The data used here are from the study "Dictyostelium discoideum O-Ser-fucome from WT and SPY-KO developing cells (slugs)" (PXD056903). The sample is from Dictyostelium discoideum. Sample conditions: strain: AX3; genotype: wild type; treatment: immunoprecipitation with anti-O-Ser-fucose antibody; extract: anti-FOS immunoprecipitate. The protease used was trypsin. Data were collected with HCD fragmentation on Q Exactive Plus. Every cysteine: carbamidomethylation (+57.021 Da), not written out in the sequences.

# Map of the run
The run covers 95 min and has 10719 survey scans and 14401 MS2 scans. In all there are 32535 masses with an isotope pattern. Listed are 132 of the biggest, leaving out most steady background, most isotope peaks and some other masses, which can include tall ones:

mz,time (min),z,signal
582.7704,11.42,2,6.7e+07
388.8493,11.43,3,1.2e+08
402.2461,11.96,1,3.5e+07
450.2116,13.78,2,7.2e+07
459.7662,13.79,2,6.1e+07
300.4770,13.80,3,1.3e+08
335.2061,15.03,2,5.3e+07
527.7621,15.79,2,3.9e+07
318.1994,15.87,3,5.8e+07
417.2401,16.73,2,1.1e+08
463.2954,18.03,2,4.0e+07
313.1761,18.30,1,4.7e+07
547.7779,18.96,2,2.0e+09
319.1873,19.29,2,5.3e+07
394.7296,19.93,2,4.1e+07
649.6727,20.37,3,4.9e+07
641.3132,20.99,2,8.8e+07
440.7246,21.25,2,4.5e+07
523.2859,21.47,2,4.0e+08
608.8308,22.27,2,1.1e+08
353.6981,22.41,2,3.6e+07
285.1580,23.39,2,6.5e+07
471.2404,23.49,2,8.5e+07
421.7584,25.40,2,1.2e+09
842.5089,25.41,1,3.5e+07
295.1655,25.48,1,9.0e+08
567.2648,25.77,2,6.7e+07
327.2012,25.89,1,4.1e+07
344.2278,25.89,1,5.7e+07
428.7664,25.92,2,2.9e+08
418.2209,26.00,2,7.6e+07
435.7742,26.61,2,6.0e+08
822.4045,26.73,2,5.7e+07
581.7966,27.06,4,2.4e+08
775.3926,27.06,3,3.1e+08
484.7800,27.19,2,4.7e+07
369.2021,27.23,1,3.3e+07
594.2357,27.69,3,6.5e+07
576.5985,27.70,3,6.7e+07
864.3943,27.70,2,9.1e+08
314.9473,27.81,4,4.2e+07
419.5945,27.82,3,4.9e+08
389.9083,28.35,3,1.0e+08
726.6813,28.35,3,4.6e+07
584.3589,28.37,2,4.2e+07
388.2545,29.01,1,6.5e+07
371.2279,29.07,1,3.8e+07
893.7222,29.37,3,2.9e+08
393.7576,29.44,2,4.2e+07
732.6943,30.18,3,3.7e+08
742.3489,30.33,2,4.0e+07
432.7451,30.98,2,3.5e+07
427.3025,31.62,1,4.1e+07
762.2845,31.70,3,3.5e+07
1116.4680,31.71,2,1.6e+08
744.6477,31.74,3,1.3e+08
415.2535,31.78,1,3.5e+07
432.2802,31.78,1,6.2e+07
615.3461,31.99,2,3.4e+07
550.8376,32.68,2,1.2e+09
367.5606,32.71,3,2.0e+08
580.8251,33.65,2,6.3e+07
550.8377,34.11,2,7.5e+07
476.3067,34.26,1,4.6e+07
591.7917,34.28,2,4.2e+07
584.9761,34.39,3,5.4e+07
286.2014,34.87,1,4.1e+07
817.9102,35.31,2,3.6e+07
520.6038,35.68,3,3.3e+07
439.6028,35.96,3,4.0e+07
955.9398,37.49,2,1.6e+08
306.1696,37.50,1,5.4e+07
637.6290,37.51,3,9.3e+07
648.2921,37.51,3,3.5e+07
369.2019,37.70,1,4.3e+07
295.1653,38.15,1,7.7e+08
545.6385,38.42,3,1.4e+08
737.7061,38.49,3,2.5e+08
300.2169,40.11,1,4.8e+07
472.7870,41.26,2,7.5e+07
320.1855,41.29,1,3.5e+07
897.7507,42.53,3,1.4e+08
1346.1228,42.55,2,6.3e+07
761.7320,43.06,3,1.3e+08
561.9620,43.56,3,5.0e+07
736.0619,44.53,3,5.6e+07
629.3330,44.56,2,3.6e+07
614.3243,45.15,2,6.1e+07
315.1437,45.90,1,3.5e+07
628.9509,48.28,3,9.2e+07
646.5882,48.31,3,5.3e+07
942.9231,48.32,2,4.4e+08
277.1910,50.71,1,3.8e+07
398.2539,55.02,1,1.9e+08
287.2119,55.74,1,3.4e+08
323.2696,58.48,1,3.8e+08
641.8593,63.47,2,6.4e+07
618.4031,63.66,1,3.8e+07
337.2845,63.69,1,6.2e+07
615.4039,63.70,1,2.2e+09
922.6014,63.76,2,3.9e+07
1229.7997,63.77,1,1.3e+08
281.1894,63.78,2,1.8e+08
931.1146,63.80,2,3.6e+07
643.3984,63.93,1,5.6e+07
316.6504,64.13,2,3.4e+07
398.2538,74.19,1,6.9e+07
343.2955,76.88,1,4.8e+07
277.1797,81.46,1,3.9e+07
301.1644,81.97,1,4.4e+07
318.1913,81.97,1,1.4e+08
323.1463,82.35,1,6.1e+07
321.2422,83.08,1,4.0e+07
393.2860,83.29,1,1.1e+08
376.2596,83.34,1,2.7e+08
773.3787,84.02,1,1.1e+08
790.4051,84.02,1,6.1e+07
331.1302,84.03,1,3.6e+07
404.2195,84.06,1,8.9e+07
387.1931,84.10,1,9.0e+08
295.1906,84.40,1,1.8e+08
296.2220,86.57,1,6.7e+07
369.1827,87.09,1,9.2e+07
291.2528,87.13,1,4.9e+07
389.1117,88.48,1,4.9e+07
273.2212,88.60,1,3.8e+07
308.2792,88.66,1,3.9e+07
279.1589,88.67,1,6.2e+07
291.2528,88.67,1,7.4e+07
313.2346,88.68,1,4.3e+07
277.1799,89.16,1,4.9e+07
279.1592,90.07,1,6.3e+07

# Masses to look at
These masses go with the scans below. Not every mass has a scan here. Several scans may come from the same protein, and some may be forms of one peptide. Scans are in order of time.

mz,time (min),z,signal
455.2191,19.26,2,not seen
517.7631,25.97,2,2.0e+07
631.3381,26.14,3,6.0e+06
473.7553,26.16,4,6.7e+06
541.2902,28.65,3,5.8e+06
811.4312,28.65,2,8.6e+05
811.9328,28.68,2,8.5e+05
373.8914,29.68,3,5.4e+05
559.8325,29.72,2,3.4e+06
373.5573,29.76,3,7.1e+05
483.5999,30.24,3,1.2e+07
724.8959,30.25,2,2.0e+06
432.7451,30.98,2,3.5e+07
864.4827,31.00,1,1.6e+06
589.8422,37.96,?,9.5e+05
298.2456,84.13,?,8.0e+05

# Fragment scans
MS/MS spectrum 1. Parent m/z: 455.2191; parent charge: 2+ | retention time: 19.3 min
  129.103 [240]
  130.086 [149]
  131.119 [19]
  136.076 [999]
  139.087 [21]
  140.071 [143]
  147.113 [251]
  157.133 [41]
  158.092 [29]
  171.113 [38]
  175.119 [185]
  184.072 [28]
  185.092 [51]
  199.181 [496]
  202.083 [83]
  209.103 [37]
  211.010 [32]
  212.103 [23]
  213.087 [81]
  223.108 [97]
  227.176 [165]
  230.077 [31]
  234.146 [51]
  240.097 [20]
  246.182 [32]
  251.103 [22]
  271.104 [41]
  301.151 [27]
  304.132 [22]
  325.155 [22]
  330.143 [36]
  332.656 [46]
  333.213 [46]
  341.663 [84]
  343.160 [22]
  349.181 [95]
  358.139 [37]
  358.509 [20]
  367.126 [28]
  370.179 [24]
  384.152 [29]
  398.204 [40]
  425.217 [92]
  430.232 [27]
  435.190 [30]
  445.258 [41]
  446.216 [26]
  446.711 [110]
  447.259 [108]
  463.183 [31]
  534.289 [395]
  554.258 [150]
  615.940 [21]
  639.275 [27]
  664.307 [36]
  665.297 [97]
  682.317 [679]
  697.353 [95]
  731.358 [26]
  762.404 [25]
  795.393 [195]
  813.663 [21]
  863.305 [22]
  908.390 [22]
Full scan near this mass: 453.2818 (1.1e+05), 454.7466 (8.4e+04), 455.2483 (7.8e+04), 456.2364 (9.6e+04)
Proposed peptide: (-17.03)-QTYSNSVK
Confidence: 99%
Protein: Uncharacterized protein DDB_G0290685 (DDB_G0290685, Q54G14)
Fragment ions:
y1-H2O 129.103
y1-NH3 130.086
imm(Y) 136.076
y1 147.113
int SN-H2O 184.072
a2 185.092
int SN 202.083
b2 213.087
int YS-CO 223.108
y2 246.182
int YS 251.103
int NSV 301.151
y3 333.213
y6++ 349.181
b3-H2O 358.139
y4-NH3 430.232
a4 435.190
precursor-H2O++ 446.216
precursor-NH3++ 446.711
y4 447.259
b4 463.183
y5 534.289
y6 697.353

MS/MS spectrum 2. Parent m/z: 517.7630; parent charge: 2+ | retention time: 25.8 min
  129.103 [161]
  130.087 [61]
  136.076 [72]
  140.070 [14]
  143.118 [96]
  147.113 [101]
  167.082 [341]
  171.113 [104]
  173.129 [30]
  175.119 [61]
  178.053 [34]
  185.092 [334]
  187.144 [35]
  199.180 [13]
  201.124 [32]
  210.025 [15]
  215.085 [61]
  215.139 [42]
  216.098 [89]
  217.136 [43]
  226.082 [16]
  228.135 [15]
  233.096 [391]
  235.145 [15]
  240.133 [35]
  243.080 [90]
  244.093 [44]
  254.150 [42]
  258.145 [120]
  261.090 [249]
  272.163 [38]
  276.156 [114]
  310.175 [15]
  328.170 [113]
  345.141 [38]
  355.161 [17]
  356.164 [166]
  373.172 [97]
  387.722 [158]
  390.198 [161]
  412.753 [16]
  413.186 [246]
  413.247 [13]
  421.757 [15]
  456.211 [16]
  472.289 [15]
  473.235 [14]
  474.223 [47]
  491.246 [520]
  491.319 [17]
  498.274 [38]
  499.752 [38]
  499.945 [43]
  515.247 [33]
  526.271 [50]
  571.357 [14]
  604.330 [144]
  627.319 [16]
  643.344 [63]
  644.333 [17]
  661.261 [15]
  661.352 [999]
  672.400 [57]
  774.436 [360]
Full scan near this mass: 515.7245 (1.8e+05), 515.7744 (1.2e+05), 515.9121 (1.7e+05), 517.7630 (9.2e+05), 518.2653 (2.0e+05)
Proposed peptide: EMIGLTNEK
Confidence: 99%
Protein: Uncharacterized protein DDB_G0290685 (DDB_G0290685, Q54G14)
Fragment ions:
y1-H2O 129.103
y1-NH3 130.087
int IG-CO 143.118
y1 147.113
int IG 171.113
int LT-CO 187.144
int LT 215.139
int TN 216.098
int NE-H2O 226.082
a2 233.096
b2-H2O 243.080
int NE 244.093
int GLT-H2O 254.150
y2-H2O 258.145
b2 261.090
int GLT 272.163
y2 276.156
int TNE 345.141
b3-H2O 356.164
y3-NH3 373.172
y7++ 387.722
y3 390.198
b4-H2O 413.186
y4-H2O 473.235
y4-NH3 474.223
y4 491.246
b5-H2O 526.271
y5 604.330
b6-H2O 627.319
y6-H2O 643.344
y6 661.352
y7 774.436

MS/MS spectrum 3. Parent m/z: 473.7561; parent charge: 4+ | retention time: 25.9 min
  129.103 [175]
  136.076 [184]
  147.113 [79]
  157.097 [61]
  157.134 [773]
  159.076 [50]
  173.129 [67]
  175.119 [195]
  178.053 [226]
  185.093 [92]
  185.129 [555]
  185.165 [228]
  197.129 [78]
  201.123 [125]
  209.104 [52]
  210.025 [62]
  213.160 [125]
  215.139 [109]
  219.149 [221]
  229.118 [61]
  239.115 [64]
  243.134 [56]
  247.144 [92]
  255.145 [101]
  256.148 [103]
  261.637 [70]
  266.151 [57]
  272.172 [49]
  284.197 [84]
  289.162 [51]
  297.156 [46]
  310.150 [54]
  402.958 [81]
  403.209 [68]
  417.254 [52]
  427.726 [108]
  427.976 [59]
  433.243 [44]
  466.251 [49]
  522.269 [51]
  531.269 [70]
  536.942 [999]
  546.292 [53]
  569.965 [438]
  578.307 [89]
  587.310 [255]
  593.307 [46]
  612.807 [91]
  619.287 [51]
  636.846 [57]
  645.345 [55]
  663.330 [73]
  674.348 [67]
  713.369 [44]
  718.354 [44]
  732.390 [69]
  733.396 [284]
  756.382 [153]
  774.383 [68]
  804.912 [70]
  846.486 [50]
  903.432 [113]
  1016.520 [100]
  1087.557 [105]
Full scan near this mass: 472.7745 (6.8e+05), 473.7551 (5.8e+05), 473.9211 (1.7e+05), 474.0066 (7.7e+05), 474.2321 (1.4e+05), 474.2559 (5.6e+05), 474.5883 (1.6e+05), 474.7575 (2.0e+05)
Proposed peptide: AIVPSVTHAIEENNKNR
Confidence: 99%
Protein: Uncharacterized protein DDB_G0290685 (DDB_G0290685, Q54G14)
Fragment ions:
int PS-CO 157.097
a2 157.134
int VT-CO 173.129
y1 175.119
int PS 185.093
b2 185.129
int IV-CO 185.165
int VP 197.129
int VT 201.123
int HA 209.104
int IV 213.160
int IE-CO 215.139
int TH 239.115
int IE 243.134
y4++ 266.151
b3 284.197
y2 289.162
int THA 310.150
y14++++ 402.958
y14++++ isotope 403.209
y3 417.254
y15++++ 427.726
y15++++ isotope 427.976
int PSVTH 522.269
y14+++ 536.942
y15+++ 569.965
int PSVTHA 593.307
y10++ 612.807
y5 645.345
y11++ 663.330
y13++ 756.382
y6 774.383
y14++ 804.912
y7 903.432
y8 1016.520
y9 1087.557

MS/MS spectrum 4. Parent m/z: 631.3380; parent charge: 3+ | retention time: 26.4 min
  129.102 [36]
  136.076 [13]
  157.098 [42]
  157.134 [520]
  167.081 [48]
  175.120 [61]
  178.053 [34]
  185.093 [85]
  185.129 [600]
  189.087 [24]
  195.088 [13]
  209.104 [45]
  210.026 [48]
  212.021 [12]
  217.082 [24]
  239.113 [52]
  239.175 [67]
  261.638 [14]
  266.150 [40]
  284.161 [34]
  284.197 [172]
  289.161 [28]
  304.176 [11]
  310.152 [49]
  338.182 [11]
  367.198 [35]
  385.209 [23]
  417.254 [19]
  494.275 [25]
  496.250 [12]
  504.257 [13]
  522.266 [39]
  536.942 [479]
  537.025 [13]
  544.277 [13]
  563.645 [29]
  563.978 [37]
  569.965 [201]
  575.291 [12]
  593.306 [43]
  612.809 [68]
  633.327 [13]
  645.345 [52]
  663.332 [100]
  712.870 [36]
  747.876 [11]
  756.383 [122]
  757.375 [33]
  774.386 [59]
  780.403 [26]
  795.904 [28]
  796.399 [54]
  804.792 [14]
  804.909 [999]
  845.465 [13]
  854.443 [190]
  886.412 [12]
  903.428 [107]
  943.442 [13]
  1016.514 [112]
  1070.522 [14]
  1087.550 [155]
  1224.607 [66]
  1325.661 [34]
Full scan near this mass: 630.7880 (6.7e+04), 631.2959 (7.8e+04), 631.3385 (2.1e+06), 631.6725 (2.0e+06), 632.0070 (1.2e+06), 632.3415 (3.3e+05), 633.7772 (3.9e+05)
The same neutral mass as scan 3, in a different charge state and at about the same time. The peaks in common include scan 3's y8, y9, y10++, y11++, y13++, y14++, y14+++ and y15+++.
Proposed peptide: AIVPSVTHAIEENNKNR
Confidence: 99%
Protein: Uncharacterized protein DDB_G0290685 (DDB_G0290685, Q54G14)
Fragment ions:
int PS-CO 157.098
a2 157.134
int PS-H2O 167.081
y1 175.120
int PS 185.093
b2 185.129
int HA 209.104
int TH 239.113
int VPS-H2O 266.150
int VPS 284.161
b3 284.197
y2 289.161
int THA 310.152
int VTH 338.182
int PSVT 385.209
y3 417.254
int PSVTH 522.266
y14+++ 536.942
y9++ 544.277
y15+++ 569.965
int PSVTHA 593.306
y10++ 612.809
y5 645.345
y11++ 663.332
y12++ 712.870
y13-NH3++ 747.876
y13++ 756.383
y6 774.386
y14-H2O++ 795.904
y14-NH3++ 796.399
y14++ 804.909
y15++ 854.443
y7 903.428
y8 1016.514
y9-NH3 1070.522
y9 1087.550
y10 1224.607
y11 1325.661

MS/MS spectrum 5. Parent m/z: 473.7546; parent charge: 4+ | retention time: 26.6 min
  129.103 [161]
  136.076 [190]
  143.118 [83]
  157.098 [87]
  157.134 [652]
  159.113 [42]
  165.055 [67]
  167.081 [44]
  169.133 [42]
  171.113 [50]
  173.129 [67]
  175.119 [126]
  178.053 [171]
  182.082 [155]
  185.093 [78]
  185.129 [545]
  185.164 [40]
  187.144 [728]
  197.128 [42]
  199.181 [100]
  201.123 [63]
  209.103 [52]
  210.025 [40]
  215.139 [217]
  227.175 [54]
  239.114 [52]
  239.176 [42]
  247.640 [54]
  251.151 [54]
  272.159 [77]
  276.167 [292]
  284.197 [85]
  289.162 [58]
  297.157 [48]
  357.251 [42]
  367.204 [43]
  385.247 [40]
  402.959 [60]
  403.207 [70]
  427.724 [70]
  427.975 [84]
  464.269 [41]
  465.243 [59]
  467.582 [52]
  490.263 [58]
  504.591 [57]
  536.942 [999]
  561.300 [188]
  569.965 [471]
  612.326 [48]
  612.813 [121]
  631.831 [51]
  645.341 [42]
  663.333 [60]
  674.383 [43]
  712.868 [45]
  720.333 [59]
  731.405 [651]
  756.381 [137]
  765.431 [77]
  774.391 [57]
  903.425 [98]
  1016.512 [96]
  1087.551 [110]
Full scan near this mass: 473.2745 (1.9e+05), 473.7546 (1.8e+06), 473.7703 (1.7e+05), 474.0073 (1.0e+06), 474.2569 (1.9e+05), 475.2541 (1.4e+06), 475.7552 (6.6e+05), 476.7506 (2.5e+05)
Same neutral mass as scan 4, in a different charge state and at about the same time. Recurring here: scan 4's y8, y9, y10++, y11++, y12++, y13++, y14+++ and y15+++.
Proposed peptide: AIVPSVTHAIEENNKNR
Confidence: 99%
Protein: Uncharacterized protein DDB_G0290685 (DDB_G0290685, Q54G14)
Fragment ions:
int PS-CO 157.098
a2 157.134
int PS-H2O 167.081
int VP-CO 169.133
int VT-CO 173.129
y1 175.119
int PS 185.093
b2 185.129
int VP 197.128
int VT 201.123
int HA 209.103
int TH 239.114
b3 284.197
y2 289.162
y14++++ 402.959
y14++++ isotope 403.207
y15++++ 427.724
y15++++ isotope 427.975
y13+++ 504.591
y14+++ 536.942
y15+++ 569.965
y10++ 612.813
y5 645.341
y11++ 663.333
y12++ 712.868
y13++ 756.381
y6 774.391
y7 903.425
y8 1016.512
y9 1087.551
Further peaks fit a co-eluting peptide: TIGIAVDTR (2+), giving b2 215.139, b3 272.159, y2 276.167, b4 385.247, y4 490.263, y5 561.300, y6 674.383, y7 731.405

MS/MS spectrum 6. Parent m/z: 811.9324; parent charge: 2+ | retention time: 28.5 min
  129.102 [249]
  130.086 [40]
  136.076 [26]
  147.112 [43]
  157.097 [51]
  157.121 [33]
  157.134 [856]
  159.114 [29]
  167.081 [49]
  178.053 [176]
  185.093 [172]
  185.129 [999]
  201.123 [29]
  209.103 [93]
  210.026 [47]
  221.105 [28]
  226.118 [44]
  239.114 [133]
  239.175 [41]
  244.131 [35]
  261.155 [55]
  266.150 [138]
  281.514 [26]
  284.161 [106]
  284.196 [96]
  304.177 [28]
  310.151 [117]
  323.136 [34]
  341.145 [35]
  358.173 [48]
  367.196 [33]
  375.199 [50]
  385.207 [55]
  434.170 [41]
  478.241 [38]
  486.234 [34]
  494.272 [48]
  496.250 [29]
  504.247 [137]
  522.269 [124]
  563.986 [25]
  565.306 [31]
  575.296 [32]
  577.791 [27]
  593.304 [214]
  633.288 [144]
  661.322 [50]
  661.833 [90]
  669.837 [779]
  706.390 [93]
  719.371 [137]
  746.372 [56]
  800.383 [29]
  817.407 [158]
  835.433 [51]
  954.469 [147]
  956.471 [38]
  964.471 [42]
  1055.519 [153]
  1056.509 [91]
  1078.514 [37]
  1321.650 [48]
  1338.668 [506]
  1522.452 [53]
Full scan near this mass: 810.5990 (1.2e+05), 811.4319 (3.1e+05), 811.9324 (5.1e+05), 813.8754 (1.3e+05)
Proposed peptide: AIVPSVTHAIEENNK picked at isotope +1
Confidence: 99%
Protein: Uncharacterized protein DDB_G0290685 (DDB_G0290685, Q54G14)
Fragment ions:
y1-H2O 129.102
y1-NH3 130.086
y1 147.112
int PS-CO 157.097
a2 157.134
int PS-H2O 167.081
int PS 185.093
b2 185.129
int VT 201.123
int HA 209.103
int TH-H2O 221.105
int TH 239.114
y2-NH3 244.131
y2 261.155
int VPS-H2O 266.150
int VPS 284.161
b3 284.196
int THA 310.151
y3-NH3 358.173
y3 375.199
int PSVT 385.207
y4-H2O 486.234
y4 504.247
int PSVTH 522.269
y10++ 577.791
int PSVTHA 593.304
y5 633.288
y12-NH3++ 661.322
y12++ 669.837
y13++ 719.371
y6 746.372
y7-NH3 800.383
y7 817.407
y8 954.469
y9 1055.519
y12-NH3 1321.650
y12 1338.668

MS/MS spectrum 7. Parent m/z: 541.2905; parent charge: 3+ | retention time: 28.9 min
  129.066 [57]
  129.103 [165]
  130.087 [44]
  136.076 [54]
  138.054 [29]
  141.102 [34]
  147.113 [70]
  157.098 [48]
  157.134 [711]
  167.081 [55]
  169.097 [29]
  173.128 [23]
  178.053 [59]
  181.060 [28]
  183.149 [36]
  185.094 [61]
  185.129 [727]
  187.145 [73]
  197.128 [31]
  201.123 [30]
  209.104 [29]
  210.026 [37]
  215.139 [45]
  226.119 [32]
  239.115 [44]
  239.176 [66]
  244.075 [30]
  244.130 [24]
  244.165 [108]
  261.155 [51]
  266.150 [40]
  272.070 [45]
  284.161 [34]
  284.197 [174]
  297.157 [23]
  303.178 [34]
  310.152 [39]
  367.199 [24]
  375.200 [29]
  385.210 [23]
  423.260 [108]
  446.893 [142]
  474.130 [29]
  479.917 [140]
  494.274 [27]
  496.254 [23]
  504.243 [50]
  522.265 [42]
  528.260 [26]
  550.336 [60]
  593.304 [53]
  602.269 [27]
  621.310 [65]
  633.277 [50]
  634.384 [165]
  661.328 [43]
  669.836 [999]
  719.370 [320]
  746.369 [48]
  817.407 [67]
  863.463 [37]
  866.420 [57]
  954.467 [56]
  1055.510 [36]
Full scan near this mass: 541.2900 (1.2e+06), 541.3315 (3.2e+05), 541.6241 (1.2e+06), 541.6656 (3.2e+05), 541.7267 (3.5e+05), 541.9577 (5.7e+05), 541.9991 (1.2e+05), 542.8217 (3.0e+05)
Against scan 5, this peptide measures about 270.14 Da lighter. Recurring here: that scan's b2 and b3. Moved by the same mass, divided by the ion's charge: scan 5's y5 to 375.200 (y3 here), y6 to 504.243 (y4 here), y8 to 746.369 (y6 here), y9 to 817.407 (y7 here), y11++ to 528.260 (y9++ here).
Proposed peptide: AIVPSVTHAIEENNK
Confidence: 99%
Protein: Uncharacterized protein DDB_G0290685 (DDB_G0290685, Q54G14)
Fragment ions:
y1-H2O 129.103
y1-NH3 130.087
y1 147.113
int PS-CO 157.098
a2 157.134
int PS-H2O 167.081
int VT-CO 173.128
int PS 185.094
b2 185.129
int VP 197.128
int VT 201.123
int HA 209.104
int TH 239.115
y2-NH3 244.130
y2 261.155
int VPS-H2O 266.150
int VPS 284.161
b3 284.197
int THA 310.152
y3 375.200
int PSVT 385.210
y12+++ 446.893
y13+++ 479.917
y4 504.243
int PSVTH 522.265
y9++ 528.260
int PSVTHA 593.304
y11++ 621.310
y12-NH3++ 661.328
y12++ 669.836
y13++ 719.370
y6 746.369
y7 817.407
y8 954.467
y9 1055.510

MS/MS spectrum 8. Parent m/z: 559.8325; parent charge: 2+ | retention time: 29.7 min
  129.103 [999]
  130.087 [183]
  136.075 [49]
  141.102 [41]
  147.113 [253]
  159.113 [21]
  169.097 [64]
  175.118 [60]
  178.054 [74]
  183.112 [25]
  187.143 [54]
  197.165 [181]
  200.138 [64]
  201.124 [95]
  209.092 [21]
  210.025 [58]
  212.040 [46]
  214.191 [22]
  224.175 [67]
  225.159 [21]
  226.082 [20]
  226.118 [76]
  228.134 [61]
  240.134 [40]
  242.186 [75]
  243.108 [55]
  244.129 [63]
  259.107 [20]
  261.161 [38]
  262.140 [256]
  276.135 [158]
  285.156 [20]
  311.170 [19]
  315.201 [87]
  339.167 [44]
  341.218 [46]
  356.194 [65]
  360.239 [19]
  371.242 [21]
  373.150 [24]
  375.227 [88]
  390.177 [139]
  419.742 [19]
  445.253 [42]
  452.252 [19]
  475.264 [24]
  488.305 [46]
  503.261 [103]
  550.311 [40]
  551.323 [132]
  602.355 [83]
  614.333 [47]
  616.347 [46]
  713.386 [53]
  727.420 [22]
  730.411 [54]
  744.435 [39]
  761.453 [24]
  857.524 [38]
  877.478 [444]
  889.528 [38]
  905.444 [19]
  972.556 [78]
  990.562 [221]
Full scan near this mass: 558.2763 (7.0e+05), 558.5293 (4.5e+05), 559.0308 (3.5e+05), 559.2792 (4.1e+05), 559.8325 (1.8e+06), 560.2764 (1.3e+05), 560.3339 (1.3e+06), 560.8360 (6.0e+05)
Proposed peptide: KIFQNLLDK
Confidence: 99%
Protein: Uncharacterized protein DDB_G0290685 (DDB_G0290685, Q54G14)
Fragment ions:
y1-H2O 129.103
y1-NH3 130.087
y1 147.113
int NL-CO 200.138
a2 214.191
b2-H2O 224.175
b2-NH3 225.159
int NL 228.134
b2 242.186
int QN 243.108
y2-H2O 244.129
int IF 261.161
y2 262.140
int FQ 276.135
int NLL 341.218
int QNL 356.194
b3-H2O 371.242
y3 375.227
int FQN 390.177
y4 488.305
int IFQN 503.261
precursor-NH3++ 551.323
y5 602.355
b5-NH3 614.333
y6-NH3 713.386
b6-NH3 727.420
y6 730.411
b6 744.435
b7 857.524
y7 877.478
b8 972.556
y8 990.562

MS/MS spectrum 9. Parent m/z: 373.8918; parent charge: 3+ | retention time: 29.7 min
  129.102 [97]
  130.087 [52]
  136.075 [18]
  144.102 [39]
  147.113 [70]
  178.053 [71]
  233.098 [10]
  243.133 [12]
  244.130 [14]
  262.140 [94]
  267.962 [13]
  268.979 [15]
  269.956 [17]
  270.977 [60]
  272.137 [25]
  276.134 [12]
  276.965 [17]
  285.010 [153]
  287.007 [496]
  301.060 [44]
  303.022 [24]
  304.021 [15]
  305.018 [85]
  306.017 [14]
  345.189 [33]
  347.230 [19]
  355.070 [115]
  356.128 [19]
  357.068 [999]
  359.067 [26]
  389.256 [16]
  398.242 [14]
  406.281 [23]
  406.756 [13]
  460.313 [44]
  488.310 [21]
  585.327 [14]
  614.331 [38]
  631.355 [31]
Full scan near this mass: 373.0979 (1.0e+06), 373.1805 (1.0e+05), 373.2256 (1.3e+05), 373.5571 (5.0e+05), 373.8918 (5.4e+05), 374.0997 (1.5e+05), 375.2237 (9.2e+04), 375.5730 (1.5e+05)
Proposed peptide: KIFQNLLDK picked at isotope +1
Confidence: 85%
Other possibilities: another sequence or form [15%]
Protein: Uncharacterized protein DDB_G0290685 (DDB_G0290685, Q54G14)
Fragment ions:
y1-H2O 129.102
y1-NH3 130.087
y1 147.113
y2-H2O 244.130
y2 262.140
b3 389.256
y4 488.310
y5-NH3 585.327
b5-NH3 614.331
b5 631.355

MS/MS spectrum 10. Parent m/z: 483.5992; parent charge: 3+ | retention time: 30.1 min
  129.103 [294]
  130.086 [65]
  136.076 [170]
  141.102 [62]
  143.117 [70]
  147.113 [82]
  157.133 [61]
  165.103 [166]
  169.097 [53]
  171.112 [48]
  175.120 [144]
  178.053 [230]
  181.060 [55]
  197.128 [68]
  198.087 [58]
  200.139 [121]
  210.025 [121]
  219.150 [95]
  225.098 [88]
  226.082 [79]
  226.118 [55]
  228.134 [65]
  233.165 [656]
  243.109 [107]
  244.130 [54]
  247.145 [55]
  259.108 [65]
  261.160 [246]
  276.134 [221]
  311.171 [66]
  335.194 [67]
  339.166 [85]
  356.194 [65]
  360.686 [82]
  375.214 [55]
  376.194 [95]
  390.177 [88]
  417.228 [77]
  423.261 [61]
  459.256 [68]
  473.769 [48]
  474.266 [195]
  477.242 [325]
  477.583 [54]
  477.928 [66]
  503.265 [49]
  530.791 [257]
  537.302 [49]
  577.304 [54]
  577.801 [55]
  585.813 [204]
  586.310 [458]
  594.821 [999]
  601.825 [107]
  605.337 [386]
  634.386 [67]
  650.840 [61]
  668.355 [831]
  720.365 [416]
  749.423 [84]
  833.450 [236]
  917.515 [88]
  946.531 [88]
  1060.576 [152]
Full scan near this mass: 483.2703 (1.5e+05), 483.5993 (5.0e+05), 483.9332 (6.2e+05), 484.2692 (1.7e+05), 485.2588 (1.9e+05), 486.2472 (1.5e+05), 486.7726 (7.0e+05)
Proposed peptide: IFQNLLDKTNSR
Confidence: 99%
Protein: Uncharacterized protein DDB_G0290685 (DDB_G0290685, Q54G14)
Fragment ions:
y1 175.120
int NL-CO 200.139
int NL 228.134
a2 233.165
int QN 243.109
int DK 244.130
b2 261.160
int FQ 276.134
int QNL 356.194
y6++ 360.686
y3 376.194
int FQN 390.177
y7++ 417.228
y8++ 473.769
y4 477.242
precursor-NH3+++ 477.928
b4 503.265
y9++ 530.791
b9++ 537.302
b10-NH3++ 585.813
y10-NH3++ 586.310
y10++ 594.821
y5 605.337
y11++ 668.355
y6 720.365
y7 833.450
y8 946.531
y9 1060.576

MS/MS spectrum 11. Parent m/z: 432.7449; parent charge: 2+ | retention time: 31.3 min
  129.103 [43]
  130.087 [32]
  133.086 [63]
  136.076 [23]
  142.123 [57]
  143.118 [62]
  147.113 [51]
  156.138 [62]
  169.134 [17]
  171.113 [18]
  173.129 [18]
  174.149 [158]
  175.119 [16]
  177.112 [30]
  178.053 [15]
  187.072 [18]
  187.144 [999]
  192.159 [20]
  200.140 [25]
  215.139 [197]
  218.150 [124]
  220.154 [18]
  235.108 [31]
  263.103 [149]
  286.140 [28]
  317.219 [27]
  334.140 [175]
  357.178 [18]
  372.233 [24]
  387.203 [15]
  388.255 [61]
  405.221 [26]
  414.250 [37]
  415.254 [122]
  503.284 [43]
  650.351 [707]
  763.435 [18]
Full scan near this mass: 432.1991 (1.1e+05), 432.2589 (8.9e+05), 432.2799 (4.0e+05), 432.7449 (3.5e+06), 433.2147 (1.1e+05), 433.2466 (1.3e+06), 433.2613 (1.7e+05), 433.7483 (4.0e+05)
Proposed peptide: TIFDAVAK
Confidence: 99%
Protein: Uncharacterized protein DDB_G0290685 (DDB_G0290685, Q54G14)
Fragment ions:
y1-H2O 129.103
y1-NH3 130.087
int AV-CO 143.118
y1 147.113
int AV 171.113
int DA 187.072
a2 187.144
y2-H2O 200.140
b2 215.139
y2 218.150
int FD-CO 235.108
int FD 263.103
int DAV 286.140
y3 317.219
int FDA 334.140
int DAVA 357.178
y4 388.255
y5 503.284
y6 650.351
y7 763.435

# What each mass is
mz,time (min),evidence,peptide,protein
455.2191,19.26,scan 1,(-17.03)-QTYSNSVK,DDB_G0290685
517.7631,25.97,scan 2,EMIGLTNEK,DDB_G0290685
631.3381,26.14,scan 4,AIVPSVTHAIEENNKNR,DDB_G0290685
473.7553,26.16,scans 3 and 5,AIVPSVTHAIEENNKNR,DDB_G0290685
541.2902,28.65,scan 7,AIVPSVTHAIEENNK,DDB_G0290685
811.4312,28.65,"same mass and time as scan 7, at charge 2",AIVPSVTHAIEENNK,DDB_G0290685
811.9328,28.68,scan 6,AIVPSVTHAIEENNK picked at isotope +1,DDB_G0290685
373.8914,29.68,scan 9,KIFQNLLDK picked at isotope +1,DDB_G0290685
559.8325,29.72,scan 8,KIFQNLLDK,DDB_G0290685
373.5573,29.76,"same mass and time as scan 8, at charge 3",KIFQNLLDK,DDB_G0290685
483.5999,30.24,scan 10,IFQNLLDKTNSR,DDB_G0290685
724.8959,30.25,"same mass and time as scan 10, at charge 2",IFQNLLDKTNSR,DDB_G0290685
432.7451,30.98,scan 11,TIFDAVAK,DDB_G0290685
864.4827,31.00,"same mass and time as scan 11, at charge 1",TIFDAVAK,DDB_G0290685
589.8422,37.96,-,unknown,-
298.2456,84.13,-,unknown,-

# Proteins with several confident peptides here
- Scans 1, 2, 3, 4, 5, 6, 7, 8, 9, 10 and 11: 7 peptides of Uncharacterized protein DDB_G0290685 (DDB_G0290685, Q54G14). These scans cover residues 2-26, 52-68 and 77-89 of its 1081 residues.